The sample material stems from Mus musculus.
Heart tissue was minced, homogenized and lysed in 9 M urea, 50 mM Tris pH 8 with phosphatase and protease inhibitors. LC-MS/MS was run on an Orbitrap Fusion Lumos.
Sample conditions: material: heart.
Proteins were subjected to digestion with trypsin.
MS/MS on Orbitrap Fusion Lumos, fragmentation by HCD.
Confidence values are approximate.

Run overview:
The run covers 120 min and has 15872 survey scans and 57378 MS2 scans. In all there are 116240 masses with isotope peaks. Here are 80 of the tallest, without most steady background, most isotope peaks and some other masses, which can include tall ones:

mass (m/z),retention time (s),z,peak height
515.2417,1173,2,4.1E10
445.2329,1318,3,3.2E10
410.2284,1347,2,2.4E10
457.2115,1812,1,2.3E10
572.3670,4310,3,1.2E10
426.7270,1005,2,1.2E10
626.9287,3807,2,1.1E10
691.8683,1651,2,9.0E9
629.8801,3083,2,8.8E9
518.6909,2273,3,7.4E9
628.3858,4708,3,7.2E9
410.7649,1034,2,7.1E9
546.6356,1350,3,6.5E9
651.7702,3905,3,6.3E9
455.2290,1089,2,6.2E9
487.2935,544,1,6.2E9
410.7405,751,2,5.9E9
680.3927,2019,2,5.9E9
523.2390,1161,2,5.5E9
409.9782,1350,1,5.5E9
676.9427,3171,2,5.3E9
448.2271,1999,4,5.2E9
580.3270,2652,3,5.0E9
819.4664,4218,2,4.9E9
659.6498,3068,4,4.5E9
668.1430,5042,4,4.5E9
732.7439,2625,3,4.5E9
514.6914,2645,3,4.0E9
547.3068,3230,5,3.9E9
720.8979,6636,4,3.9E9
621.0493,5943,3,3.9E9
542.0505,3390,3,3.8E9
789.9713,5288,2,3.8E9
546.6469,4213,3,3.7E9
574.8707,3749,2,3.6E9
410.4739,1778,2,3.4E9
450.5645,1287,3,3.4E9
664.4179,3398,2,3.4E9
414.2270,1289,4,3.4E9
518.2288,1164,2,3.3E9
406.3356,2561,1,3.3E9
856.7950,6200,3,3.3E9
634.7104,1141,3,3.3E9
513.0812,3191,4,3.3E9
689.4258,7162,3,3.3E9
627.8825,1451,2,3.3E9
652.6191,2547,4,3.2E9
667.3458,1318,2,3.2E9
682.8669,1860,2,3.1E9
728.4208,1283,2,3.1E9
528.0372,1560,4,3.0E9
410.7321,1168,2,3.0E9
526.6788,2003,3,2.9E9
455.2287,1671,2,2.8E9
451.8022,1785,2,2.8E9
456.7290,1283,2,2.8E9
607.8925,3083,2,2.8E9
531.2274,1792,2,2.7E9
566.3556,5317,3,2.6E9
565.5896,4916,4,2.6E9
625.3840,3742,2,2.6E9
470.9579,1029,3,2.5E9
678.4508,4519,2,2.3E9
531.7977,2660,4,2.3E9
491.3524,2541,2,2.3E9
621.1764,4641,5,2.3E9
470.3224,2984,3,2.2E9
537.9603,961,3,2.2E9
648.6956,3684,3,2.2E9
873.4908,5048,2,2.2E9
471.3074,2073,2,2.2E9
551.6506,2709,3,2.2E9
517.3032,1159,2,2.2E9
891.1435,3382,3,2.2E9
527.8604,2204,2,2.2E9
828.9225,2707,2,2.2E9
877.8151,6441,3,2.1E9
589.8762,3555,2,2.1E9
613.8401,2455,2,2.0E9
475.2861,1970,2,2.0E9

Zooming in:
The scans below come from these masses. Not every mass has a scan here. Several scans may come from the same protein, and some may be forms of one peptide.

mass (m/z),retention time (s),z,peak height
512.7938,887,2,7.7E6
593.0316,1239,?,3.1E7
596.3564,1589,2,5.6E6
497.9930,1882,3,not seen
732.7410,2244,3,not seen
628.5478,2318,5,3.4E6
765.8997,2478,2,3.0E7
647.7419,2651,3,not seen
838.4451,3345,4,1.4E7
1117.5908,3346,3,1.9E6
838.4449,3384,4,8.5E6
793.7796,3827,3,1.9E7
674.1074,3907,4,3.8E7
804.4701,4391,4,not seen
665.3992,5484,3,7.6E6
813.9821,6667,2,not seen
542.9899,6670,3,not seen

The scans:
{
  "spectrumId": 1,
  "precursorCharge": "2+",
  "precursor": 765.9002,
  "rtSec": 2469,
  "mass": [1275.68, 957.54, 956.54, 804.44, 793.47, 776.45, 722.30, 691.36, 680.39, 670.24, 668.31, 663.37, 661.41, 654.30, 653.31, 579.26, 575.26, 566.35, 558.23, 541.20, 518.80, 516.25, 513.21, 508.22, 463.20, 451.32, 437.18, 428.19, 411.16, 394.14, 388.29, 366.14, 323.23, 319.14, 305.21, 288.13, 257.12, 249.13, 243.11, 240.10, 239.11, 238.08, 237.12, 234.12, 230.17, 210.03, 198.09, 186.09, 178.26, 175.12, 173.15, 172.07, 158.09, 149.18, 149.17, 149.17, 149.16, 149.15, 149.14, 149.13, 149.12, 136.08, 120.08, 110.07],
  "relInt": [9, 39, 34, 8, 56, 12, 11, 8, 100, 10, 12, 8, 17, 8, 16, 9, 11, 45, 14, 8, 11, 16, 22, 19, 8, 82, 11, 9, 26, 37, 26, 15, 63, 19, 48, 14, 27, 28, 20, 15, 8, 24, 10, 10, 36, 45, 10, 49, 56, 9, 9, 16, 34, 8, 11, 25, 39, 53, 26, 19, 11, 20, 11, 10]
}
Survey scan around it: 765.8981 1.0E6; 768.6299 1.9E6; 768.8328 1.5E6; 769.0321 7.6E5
Best hit: NAAGNFYINDK[+304.2071], 99%
Protein: Delta-1-pyrroline-5-carboxylate dehydrogenase, mitochondrial (Aldh4a1, Q8CHT0)
What each peak is:
120.08	imm. F
136.08	imm. Y
158.09	a2
186.09	b2
239.11	b3-H2O
240.10	b3-NH3
243.11	internal-AGN
257.12	b3
305.21	tag ion
319.14	internal-GNF
411.16	b5-NH3
428.19	b5
451.32	y1
558.23	b6-NH3
566.35	y2
575.26	b6
663.37	y3-NH3
680.39	y3
776.45	y4-NH3
793.47	y4
956.54	y5

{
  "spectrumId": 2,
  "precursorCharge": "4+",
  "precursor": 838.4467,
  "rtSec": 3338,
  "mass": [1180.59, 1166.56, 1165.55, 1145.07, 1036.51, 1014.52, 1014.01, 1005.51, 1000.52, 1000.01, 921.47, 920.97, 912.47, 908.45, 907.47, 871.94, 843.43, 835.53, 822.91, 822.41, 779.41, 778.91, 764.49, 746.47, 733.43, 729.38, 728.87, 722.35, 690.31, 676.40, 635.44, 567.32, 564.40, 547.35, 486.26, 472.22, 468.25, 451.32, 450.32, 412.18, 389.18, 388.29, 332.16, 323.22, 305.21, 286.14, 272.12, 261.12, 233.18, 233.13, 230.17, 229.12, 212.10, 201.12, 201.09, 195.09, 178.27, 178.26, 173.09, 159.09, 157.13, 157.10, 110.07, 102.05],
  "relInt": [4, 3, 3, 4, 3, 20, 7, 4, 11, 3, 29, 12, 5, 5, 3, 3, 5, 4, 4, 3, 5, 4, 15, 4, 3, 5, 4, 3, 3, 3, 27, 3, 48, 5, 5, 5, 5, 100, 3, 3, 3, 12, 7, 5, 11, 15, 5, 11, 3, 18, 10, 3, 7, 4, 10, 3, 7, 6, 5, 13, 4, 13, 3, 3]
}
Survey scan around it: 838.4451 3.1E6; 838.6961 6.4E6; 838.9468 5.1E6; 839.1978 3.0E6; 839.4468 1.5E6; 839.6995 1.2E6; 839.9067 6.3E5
Best hit: GVEVTVGHEQEEGGK[+304.2071]WPYAGTAEAIK[+304.2071], 99%
Protein: Glutamine amidotransferase-like class 1 domain-containing protein 3, mitochondrial (Gatd3, Q9D172)
What each peak is:
102.05	imm. E
110.07	imm. H
157.10	b2
159.09	imm. W
173.09	internal-TA
195.09	internal-GH
201.09	internal-AE
201.12	internal-VT
229.12	internal-VE
233.13	internal-PY-CO
261.12	internal-PY
272.12	internal-AEA
286.14	b3
305.21	tag ion
332.16	internal-PYA
389.18	internal-PYAG
451.32	y1
468.25	b5-H2O
486.26	b5
547.35	internal-GGK[+304.2071]
564.40	y2
567.32	b6-H2O
635.44	y3
733.43	internal-GGK[+304.2071]W
746.47	y4-H2O
764.49	y4
779.41	b8
835.53	y5
908.45	b9
920.97	b15++
1014.01	b16++
1036.51	b10
1165.55	b11
1166.56	b11 isotope

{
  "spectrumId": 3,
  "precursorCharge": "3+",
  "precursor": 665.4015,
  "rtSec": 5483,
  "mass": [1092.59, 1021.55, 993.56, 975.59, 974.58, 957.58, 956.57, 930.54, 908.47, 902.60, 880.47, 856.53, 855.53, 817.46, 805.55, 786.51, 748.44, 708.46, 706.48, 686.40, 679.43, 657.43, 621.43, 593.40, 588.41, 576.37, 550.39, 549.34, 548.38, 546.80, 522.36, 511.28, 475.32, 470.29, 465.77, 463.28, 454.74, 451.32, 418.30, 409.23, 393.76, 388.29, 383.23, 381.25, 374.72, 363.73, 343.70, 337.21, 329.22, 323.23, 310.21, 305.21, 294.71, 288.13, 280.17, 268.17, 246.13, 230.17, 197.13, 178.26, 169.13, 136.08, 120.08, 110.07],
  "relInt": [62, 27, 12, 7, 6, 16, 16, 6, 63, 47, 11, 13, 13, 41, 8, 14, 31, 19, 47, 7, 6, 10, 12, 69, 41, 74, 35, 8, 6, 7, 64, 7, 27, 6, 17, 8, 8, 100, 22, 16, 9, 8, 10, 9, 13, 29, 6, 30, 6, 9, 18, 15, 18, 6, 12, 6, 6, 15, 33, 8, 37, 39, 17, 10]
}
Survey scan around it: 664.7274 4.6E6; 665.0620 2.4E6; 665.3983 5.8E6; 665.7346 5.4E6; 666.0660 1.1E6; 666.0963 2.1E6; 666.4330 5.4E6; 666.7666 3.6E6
Best hit: [+304.2071]-IGLC[+57.0215]C[+57.0215]IAPVLAAK[+304.2071], 99%
Protein: Glutamine amidotransferase-like class 1 domain-containing protein 3, mitochondrial (Gatd3, Q9D172)
What each peak is:
169.13	internal-PV-CO
197.13	internal-PV
268.17	internal-APV
305.21	tag ion
310.21	internal-PVL
381.25	internal-IAPV
418.30	b1
451.32	y1
475.32	b2
522.36	y2
576.37	y3-NH3
588.41	b3
593.40	y3
706.48	y4
748.44	b4
805.55	y5
880.47	a5
902.60	y6
908.47	b5
993.56	a6
1021.55	b6
1092.59	b7

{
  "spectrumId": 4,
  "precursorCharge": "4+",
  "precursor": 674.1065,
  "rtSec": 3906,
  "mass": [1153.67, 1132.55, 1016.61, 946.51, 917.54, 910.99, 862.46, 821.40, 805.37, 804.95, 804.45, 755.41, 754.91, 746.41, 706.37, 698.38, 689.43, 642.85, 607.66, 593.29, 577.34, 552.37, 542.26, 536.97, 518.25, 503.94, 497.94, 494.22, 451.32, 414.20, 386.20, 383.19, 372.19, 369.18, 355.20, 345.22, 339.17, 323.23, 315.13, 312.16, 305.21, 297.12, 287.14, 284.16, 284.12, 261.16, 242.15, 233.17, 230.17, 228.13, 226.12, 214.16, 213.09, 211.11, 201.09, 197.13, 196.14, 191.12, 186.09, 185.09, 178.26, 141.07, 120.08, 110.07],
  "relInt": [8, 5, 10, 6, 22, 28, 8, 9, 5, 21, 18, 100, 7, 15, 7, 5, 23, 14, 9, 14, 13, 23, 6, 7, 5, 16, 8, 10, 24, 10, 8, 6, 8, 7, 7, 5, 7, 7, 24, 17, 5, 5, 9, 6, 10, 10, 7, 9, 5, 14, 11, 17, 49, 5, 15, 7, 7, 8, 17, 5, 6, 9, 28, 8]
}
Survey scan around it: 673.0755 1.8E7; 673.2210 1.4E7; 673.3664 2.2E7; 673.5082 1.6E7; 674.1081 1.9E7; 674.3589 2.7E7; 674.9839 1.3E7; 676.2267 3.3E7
Best hit: GGAEVQIFAPDVPQMHVIDHTK[+304.2071], 99%
Protein: Glutamine amidotransferase-like class 1 domain-containing protein 3, mitochondrial (Gatd3, Q9D172)
What each peak is:
110.07	imm. H
120.08	imm. F
185.09	internal-PD-CO
186.09	b3
197.13	internal-VP
201.09	internal-AE
213.09	internal-PD
214.16	internal-QI-CO
226.12	internal-PQ
228.13	internal-VQ
233.17	internal-IF-CO
242.15	internal-QI
261.16	internal-IF
284.12	internal-APD
287.14	a4
297.12	b4-H2O
305.21	tag ion
312.16	internal-PDV
315.13	b4
345.22	y3++
383.19	internal-APDV
386.20	a5
414.20	b5
451.32	y1
494.22	internal-PQMH
503.94	y10+++
536.97	y11+++
542.26	b6
552.37	y2
577.34	y7++
593.29	internal-PQMHV
607.66	y13+++
642.85	y8++
689.43	y3
698.38	y9-NH3++
706.37	internal-PQMHVI
746.41	y10-H2O++
755.41	y10++
804.45	y4
804.95	y11++
862.46	y12++
910.99	y13++
917.54	y5
946.51	y14++
1016.61	y6
1153.67	y7

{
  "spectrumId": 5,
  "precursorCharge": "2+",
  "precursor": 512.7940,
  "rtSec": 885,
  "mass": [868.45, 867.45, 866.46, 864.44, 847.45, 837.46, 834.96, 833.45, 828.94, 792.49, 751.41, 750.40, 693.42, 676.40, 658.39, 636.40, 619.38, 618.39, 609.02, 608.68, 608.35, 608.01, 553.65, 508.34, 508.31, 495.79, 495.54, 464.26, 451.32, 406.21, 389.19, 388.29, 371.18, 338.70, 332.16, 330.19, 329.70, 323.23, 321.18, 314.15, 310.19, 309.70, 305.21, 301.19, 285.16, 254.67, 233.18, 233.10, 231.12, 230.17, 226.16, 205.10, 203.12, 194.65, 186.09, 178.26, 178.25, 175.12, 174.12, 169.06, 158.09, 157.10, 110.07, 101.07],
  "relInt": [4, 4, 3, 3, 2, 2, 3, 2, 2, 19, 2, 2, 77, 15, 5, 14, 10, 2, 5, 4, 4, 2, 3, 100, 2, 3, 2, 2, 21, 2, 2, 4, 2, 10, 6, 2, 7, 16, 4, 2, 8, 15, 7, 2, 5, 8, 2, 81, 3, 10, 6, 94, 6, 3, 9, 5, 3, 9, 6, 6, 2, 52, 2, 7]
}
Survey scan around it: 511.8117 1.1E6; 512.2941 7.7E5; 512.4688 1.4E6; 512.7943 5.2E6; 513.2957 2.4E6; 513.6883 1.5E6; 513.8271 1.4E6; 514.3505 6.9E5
Best hit: TMVGQGK[+304.2071], 98%
Protein: Delta-1-pyrroline-5-carboxylate dehydrogenase, mitochondrial (Aldh4a1, Q8CHT0)
What each peak is:
101.07	imm. Q
157.10	internal-VG
158.09	internal-GQ-CO
186.09	internal-GQ
203.12	internal-MV-CO
205.10	a2
231.12	internal-MV
233.10	b2
285.16	internal-VGQ
305.21	tag ion
314.15	b3-H2O
332.16	b3
338.70	y4-NH3++
371.18	b4-H2O
389.19	b4
451.32	y1
508.34	y2
618.39	y3-H2O
619.38	y3-NH3
636.40	y3
676.40	y4-NH3
693.42	y4
792.49	y5

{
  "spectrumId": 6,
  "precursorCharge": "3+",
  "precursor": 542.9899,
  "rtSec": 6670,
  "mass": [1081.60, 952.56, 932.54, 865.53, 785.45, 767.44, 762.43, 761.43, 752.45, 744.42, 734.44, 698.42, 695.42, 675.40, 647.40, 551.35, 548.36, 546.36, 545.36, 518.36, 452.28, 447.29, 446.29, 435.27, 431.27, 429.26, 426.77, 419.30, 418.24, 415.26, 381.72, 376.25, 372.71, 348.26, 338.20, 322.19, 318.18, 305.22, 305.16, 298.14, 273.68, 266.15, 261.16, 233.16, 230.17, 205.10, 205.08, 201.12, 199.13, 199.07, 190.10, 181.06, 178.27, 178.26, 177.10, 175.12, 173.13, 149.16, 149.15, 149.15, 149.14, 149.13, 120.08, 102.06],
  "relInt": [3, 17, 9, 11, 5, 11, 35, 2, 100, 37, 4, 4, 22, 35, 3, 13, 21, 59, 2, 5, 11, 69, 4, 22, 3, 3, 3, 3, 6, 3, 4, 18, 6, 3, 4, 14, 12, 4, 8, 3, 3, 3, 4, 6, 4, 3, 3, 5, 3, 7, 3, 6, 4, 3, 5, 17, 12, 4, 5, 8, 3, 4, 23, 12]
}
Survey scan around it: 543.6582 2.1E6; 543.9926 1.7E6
Best hit: [+304.2071]-AAVESLGFILFR, 99%
Protein: 26S proteasome non-ATPase regulatory subunit 1 (Psmd1, Q3TXS7)
What each peak is:
102.06	imm. E
120.08	imm. F
173.13	internal-SL-CO
175.12	y1
177.10	internal-GF-CO
201.12	internal-SL
205.10	internal-GF
233.16	internal-FI-CO
261.16	internal-FI
305.16	y2-NH3
305.22	tag ion
318.18	internal-LGF
322.19	y2
348.26	a1
376.25	b1
418.24	y3-NH3
419.30	a2
431.27	internal-LGFI
435.27	y3
447.29	b2
518.36	a3
546.36	b3
548.36	y4
647.40	a4
675.40	b4
695.42	y5
734.44	a5
744.42	b5-H2O
752.45	y6
762.43	b5
865.53	y7
932.54	b7
952.56	y8
1081.60	y9

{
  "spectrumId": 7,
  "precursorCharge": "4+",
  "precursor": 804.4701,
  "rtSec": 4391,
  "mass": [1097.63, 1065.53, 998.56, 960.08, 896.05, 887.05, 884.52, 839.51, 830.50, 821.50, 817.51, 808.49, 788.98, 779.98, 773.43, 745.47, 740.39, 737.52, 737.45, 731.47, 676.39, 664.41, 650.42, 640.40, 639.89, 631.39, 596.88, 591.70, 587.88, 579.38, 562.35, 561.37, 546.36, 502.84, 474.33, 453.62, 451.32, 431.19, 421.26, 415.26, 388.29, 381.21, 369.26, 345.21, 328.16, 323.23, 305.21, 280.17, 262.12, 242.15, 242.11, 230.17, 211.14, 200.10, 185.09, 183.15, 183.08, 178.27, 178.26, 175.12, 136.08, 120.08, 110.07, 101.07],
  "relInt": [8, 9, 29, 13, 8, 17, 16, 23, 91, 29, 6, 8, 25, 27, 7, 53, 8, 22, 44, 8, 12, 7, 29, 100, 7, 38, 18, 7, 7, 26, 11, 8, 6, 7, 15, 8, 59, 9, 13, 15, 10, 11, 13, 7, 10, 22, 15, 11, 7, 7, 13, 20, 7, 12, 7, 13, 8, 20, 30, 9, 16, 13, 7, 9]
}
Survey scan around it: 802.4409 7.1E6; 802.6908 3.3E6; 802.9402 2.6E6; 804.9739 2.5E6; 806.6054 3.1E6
Best hit: [+304.2071]-K[+304.2071]PIGSTSPISTIQAQVNFSAQK[+304.2071], 99%
Protein: Complement component C8 gamma chain (C8g, Q8VCG4)
What each peak is:
101.07	imm. Q
120.08	imm. F
183.15	internal-PI-CO
185.09	internal-SP
200.10	internal-QA
211.14	internal-PI
242.15	internal-IQ
262.12	internal-NF
305.21	tag ion
328.16	internal-QAQ
369.26	b1++
451.32	y1
474.33	b3++
502.84	b4++
546.36	b5++
561.37	y2-H2O
562.35	y2-NH3
579.38	y2
587.88	b6-H2O++
596.88	b6++
631.39	b7-H2O++
640.40	b7++
650.42	y3
737.45	y4
737.52	b1
745.47	b9++
779.98	b10-H2O++
788.98	b10++
830.50	b11-H2O++
839.51	b11++
884.52	y5
887.05	b12-H2O++
896.05	b12++
960.08	b13++
998.56	y6
1097.63	y7

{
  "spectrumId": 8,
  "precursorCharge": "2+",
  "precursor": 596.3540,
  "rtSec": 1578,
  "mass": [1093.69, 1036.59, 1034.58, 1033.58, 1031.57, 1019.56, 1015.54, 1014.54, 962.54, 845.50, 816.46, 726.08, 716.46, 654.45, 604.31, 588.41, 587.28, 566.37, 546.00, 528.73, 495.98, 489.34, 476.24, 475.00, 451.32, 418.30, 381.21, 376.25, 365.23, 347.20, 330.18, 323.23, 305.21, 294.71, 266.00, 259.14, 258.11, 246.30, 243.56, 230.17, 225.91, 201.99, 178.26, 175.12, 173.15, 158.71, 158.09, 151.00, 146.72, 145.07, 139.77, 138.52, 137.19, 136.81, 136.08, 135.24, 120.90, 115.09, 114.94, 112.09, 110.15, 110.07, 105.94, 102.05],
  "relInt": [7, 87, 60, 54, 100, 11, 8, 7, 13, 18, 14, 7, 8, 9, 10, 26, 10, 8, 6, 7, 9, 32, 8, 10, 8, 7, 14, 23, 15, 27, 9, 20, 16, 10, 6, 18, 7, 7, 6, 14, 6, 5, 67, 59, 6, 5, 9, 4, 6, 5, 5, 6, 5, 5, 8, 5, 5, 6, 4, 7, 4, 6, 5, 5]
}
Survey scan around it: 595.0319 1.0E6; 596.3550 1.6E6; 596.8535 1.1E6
Best hit: [+304.2071]-AIVQEATR, 99%
Protein: Delta-1-pyrroline-5-carboxylate dehydrogenase, mitochondrial (Aldh4a1, Q8CHT0)
What each peak is:
102.05	imm. E
112.09	imm. R-NH3
158.09	y1-NH3
175.12	y1
259.14	y2-NH3
305.21	tag ion
330.18	y3-NH3
347.20	y3
376.25	b1
476.24	y4
489.34	b2
587.28	y5-NH3
588.41	b3
604.31	y5
716.46	b4
816.46	y7
845.50	b5

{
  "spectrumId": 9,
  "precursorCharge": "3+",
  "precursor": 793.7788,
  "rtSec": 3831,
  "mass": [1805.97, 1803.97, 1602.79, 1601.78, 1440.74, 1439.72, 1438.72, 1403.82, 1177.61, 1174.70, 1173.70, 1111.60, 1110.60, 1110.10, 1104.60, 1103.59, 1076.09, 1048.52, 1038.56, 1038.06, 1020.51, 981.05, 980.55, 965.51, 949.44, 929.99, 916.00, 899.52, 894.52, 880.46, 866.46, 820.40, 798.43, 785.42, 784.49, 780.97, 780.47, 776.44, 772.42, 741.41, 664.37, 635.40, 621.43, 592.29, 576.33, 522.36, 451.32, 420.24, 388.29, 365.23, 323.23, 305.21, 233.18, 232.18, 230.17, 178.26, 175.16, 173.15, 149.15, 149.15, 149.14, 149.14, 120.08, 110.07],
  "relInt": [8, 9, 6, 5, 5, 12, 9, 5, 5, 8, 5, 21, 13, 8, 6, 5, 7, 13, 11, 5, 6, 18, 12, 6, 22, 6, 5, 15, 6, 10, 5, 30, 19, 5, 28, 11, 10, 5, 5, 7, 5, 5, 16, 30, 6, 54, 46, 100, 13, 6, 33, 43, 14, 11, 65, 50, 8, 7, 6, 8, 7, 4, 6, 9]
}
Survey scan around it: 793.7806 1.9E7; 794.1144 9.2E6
Best hit: [+304.2071]-N[+0.9840]GDLDEVK[+304.2071]DYVAK[+304.2071], 99%
Protein: Myotrophin (Mtpn, P62774)
What each peak is:
305.21	tag ion
420.24	b1
451.32	y1
522.36	y2
592.29	b3
621.43	y3
776.44	internal-DEVK[+304.2071]
780.47	y8++
780.97	y8++ isotope
784.49	y4
798.43	b9++
820.40	b5
894.52	y10++
899.52	y5
949.44	b6
980.55	y12++
981.05	y12++ isotope
1020.51	a7
1048.52	b7

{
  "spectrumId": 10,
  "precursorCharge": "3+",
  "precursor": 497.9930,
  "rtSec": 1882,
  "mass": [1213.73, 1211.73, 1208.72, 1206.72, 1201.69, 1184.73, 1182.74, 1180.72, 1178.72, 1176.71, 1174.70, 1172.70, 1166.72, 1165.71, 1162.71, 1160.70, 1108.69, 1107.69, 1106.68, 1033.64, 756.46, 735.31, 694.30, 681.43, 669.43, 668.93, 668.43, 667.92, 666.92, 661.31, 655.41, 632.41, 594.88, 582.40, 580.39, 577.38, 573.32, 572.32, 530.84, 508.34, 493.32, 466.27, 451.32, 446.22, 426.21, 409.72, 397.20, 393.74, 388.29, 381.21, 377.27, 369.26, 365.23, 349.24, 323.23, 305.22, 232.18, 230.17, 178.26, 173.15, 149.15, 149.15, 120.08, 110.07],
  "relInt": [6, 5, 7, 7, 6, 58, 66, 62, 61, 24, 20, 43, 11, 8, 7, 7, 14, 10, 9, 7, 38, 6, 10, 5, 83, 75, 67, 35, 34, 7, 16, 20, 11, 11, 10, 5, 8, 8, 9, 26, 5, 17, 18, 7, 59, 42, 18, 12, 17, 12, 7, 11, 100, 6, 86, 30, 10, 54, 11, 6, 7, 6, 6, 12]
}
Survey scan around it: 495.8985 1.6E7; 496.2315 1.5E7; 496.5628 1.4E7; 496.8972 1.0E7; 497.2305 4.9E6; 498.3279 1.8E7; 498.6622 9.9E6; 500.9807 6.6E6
Best hit: no reliable match

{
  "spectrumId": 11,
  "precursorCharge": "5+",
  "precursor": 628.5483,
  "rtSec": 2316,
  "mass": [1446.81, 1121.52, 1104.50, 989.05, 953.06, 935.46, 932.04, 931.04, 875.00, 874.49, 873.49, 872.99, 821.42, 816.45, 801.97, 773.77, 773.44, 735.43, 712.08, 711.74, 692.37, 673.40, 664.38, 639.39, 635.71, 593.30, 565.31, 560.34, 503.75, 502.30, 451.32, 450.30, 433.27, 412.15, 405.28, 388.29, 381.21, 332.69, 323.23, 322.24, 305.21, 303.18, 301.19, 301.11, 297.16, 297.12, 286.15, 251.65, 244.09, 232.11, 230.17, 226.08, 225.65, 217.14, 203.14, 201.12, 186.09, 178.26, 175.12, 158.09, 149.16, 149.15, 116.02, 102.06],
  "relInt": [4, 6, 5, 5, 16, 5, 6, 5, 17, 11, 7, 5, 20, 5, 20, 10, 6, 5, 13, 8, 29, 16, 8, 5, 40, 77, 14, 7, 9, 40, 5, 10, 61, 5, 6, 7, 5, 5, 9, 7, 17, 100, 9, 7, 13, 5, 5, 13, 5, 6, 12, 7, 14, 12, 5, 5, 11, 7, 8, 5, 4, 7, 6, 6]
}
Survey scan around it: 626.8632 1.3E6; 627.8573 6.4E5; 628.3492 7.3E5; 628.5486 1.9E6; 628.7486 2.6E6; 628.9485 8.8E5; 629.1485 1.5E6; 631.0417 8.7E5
Best hit: [+304.2071]-QC[+57.0215]VENADLPEGEK[+304.2071]K[+304.2071]PIDQR, 99%
Protein: 26S proteasome non-ATPase regulatory subunit 1 (Psmd1, Q3TXS7)
What each peak is:
102.06	imm. E
158.09	y1-NH3
175.12	y1
186.09	internal-NA
226.08	internal-EN-H2O
244.09	internal-EN
286.15	y2-NH3
301.11	internal-NAD
303.18	y2
305.21	tag ion
405.28	a1
433.27	b1
560.34	y9+++
565.31	a2
593.30	b2
635.71	y11+++
664.38	a3
673.40	y12+++
692.37	b3
711.74	y13+++
712.08	y13+++ isotope
735.43	y14+++
773.44	y15+++
773.77	y15+++ isotope
816.45	y16+++
821.42	b4
935.46	b5
953.06	y11++
1104.50	b7-NH3
1121.52	b7

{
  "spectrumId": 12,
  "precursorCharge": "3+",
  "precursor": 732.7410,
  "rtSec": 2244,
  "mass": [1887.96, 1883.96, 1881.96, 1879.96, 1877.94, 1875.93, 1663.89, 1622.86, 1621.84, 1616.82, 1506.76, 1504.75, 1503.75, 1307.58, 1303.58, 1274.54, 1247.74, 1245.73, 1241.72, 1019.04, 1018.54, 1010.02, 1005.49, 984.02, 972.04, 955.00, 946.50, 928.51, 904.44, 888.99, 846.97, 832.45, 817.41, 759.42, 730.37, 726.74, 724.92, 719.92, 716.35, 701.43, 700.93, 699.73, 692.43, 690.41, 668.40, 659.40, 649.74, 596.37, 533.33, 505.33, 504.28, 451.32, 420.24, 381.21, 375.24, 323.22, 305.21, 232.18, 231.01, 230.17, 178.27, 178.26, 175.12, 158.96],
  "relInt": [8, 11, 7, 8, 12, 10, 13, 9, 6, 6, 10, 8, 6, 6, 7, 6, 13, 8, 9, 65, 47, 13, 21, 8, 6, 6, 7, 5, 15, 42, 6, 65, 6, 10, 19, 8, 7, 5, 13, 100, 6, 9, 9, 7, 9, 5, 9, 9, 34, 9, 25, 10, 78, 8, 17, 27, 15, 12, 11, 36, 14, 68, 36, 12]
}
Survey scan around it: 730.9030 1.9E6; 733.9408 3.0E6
Best hit: [+304.2071]-DIPEK[+304.2071]TSSPEESIR, 99%
Protein: Talin-2 (Tln2, Q71LX4)
What each peak is:
175.12	y1
305.21	tag ion
375.24	y3
420.24	b1
504.28	y4
505.33	a2
533.33	b2
596.37	b5++
659.40	internal-PEK[+304.2071]
690.41	b7++
724.92	b8-H2O++
726.74	precursor-H2O+++
730.37	y6
759.42	b4
817.41	y7
832.45	y12++
846.97	b10++
888.99	y13++
904.44	y8
946.50	b12-NH3++
955.00	b12++
1005.49	y9
1663.89	y12

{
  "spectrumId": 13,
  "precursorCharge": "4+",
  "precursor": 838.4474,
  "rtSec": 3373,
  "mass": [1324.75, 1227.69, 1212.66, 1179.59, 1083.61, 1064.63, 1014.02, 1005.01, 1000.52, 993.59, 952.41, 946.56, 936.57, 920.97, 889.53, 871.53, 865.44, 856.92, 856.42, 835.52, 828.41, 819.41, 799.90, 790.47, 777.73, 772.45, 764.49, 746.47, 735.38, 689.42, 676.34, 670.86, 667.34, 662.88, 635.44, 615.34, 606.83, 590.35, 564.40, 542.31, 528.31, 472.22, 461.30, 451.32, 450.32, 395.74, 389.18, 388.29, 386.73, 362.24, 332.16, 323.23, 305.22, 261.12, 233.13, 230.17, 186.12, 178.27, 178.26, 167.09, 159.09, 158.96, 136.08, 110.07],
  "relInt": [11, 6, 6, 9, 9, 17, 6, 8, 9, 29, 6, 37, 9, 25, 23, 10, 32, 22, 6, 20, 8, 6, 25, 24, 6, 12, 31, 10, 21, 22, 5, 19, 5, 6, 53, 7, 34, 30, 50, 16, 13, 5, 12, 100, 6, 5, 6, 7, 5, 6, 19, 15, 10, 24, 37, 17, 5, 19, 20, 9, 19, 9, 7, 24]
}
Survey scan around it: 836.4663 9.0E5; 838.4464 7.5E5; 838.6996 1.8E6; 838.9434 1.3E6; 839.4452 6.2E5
The same precursor as scan 2. The peaks in common include that scan's b15++, b16++, y1, y2, y3, y4 and y5.
Best hit: GVEVTVGHEQEEGGK[+304.2071]WPYAGTAEAIK[+304.2071], 90%
Protein: Glutamine amidotransferase-like class 1 domain-containing protein 3, mitochondrial (Gatd3, Q9D172)
What each peak is:
110.07	imm. H
136.08	imm. Y
159.09	imm. W
233.13	internal-PY-CO
261.12	internal-PY
305.22	tag ion
332.16	internal-PYA
389.18	internal-PYAG
451.32	y1
564.40	y2
635.44	y3
662.88	y10++
676.34	b16+++
746.47	y4-H2O
764.49	y4
835.52	y5
920.97	b15++
936.57	y6
993.59	y7
1005.01	b16-H2O++
1014.02	b16++
1064.63	y8
1179.59	b19++
1227.69	y9
1324.75	y10

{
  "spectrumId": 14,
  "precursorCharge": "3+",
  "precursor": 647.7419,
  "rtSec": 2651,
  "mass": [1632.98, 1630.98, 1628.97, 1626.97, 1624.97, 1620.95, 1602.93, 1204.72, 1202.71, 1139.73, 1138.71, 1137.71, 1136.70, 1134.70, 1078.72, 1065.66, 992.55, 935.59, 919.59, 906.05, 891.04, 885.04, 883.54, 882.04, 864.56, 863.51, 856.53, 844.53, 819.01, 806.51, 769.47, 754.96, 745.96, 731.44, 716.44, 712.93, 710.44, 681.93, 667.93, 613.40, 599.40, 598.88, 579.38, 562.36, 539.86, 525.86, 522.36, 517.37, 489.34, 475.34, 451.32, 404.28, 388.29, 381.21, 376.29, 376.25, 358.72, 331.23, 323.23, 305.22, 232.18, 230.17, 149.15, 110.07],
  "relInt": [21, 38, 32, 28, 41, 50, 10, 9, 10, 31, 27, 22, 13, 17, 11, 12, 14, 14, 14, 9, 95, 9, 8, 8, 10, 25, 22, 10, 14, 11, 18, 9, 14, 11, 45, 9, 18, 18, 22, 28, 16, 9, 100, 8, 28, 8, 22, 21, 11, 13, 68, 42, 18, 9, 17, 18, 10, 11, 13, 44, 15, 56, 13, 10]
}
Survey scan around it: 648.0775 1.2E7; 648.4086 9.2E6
Best hit: [+304.2071]-VLK[+304.2071]EFHGAK[+304.2071], 99%
Protein: Glutamine amidotransferase-like class 1 domain-containing protein 3, mitochondrial (Gatd3, Q9D172)
What each peak is:
110.07	imm. H
305.22	tag ion
358.72	y4++
376.29	a1
404.28	b1
451.32	y1
475.34	b3++
517.37	b2
522.36	y2
539.86	b4++
562.36	y3-NH3
579.38	y3
613.40	b5++
681.93	b6++
710.44	b7++
712.93	y7++
716.44	y4
745.96	b8++
769.47	y8++
863.51	y5
992.55	y6
1078.72	b4

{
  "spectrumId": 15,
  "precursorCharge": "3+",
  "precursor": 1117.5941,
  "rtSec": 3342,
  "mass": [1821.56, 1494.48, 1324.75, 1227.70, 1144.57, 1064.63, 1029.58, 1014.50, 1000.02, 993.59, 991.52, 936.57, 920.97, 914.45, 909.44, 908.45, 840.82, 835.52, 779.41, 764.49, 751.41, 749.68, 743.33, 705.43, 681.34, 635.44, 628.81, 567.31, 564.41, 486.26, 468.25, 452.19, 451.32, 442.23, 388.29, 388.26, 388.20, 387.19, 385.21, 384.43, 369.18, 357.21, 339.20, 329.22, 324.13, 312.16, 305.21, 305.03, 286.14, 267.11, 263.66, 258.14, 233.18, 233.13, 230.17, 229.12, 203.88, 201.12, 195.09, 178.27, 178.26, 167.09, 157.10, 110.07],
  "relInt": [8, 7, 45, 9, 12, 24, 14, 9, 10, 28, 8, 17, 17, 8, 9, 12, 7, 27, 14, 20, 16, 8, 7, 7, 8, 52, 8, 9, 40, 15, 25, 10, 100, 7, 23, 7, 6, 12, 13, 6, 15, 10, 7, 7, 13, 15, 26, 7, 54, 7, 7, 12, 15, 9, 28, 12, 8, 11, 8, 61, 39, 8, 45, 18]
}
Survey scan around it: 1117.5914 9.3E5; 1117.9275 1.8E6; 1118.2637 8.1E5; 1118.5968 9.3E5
The same neutral mass as scan 13, in a different charge state. The peaks in common include that scan's y3, y4, y5, y6, y7, y8, y9 and y10.
Best hit: GVEVTVGHEQEEGGK[+304.2071]WPYAGTAEAIK[+304.2071], 99%
Protein: Glutamine amidotransferase-like class 1 domain-containing protein 3, mitochondrial (Gatd3, Q9D172)
What each peak is:
110.07	imm. H
157.10	b2
167.09	internal-GH-CO
195.09	internal-GH
201.12	internal-VT
229.12	internal-VE
258.14	a3
267.11	internal-HE
286.14	b3
305.21	tag ion
324.13	internal-GHE
357.21	a4
385.21	b4
451.32	y1
452.19	internal-GHEQ
468.25	b5-H2O
486.26	b5
564.41	y2
567.31	b6-H2O
635.44	y3
751.41	a8
764.49	y4
779.41	b8
835.52	y5
908.45	b9
920.97	b15++
936.57	y6
993.59	y7
1064.63	y8
1227.70	y9
1324.75	y10

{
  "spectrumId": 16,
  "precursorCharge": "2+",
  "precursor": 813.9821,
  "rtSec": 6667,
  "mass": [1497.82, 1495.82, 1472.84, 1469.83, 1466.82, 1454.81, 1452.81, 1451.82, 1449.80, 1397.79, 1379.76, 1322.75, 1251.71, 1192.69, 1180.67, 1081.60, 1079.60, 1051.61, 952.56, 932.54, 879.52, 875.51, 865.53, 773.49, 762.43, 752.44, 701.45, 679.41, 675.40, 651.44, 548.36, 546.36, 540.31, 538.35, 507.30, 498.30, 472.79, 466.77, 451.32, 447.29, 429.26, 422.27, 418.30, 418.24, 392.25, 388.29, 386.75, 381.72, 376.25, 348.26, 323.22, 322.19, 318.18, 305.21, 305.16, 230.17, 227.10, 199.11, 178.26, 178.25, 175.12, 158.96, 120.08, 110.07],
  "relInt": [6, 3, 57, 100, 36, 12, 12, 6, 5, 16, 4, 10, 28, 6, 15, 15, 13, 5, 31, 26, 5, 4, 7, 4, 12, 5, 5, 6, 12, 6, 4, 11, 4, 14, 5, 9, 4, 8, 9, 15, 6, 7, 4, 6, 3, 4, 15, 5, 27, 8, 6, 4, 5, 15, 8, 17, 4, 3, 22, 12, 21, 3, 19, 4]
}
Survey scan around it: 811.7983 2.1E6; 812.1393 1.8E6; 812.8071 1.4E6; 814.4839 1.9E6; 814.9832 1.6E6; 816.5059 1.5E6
The same neutral mass as scan 6, in a different charge state and at about the same time. Shared peaks include scan 6's b7, y1, y2, y4, y6, y7, y8 and y9.
Best hit: [+304.2071]-AAVESLGFILFR, 99%
Protein: 26S proteasome non-ATPase regulatory subunit 1 (Psmd1, Q3TXS7)
What each peak is:
120.08	imm. F
175.12	y1
305.16	y2-NH3
305.21	tag ion
318.18	internal-LGF
322.19	y2
348.26	a1
376.25	b1
418.24	y3-NH3
447.29	b2
546.36	b3
548.36	y4
675.40	b4
752.44	y6
762.43	b5
865.53	y7
875.51	b6
932.54	b7
952.56	y8
1051.61	a8
1079.60	b8
1081.60	y9
1180.67	y10
1192.69	b9
1251.71	y11

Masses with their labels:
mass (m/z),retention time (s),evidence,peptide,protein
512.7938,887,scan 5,TMVGQGK[+304.2071],Aldh4a1
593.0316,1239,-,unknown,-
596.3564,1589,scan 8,[+304.2071]-AIVQEATR,Aldh4a1
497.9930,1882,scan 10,unknown,-
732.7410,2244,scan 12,[+304.2071]-DIPEK[+304.2071]TSSPEESIR,Tln2
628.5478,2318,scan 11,[+304.2071]-QC[+57.0215]VENADLPEGEK[+304.2071]K[+304.2071]PIDQR,Psmd1
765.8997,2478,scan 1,NAAGNFYINDK[+304.2071],Aldh4a1
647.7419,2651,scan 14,[+304.2071]-VLK[+304.2071]EFHGAK[+304.2071],Gatd3
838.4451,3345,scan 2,GVEVTVGHEQEEGGK[+304.2071]WPYAGTAEAIK[+304.2071],Gatd3
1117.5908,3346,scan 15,GVEVTVGHEQEEGGK[+304.2071]WPYAGTAEAIK[+304.2071],Gatd3
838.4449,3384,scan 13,GVEVTVGHEQEEGGK[+304.2071]WPYAGTAEAIK[+304.2071],Gatd3
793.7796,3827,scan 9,[+304.2071]-N[+0.9840]GDLDEVK[+304.2071]DYVAK[+304.2071],Mtpn
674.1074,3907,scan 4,GGAEVQIFAPDVPQMHVIDHTK[+304.2071],Gatd3
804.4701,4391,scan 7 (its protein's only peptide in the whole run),[+304.2071]-K[+304.2071]PIGSTSPISTIQAQVNFSAQK[+304.2071],C8g (rests on one peptide)
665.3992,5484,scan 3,[+304.2071]-IGLC[+57.0215]C[+57.0215]IAPVLAAK[+304.2071],Gatd3
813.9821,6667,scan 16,[+304.2071]-AAVESLGFILFR,Psmd1
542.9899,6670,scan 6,[+304.2071]-AAVESLGFILFR,Psmd1

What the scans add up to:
- Scans 1, 5 and 8: 3 peptides of Delta-1-pyrroline-5-carboxylate dehydrogenase, mitochondrial (Aldh4a1, Q8CHT0). These scans cover residues 146-152, 487-494 and 498-508 of its 562 residues.
- Scans 2, 3, 4, 13, 14 and 15: 4 peptides of Glutamine amidotransferase-like class 1 domain-containing protein 3, mitochondrial (Gatd3, Q9D172). These scans cover residues 71-92, 160-168, 171-183 and 187-212 of its 266 residues.
- Scans 6, 11 and 16: 2 peptides of 26S proteasome non-ATPase regulatory subunit 1 (Psmd1, Q3TXS7). These scans cover residues 111-129 and 617-628 of its 953 residues.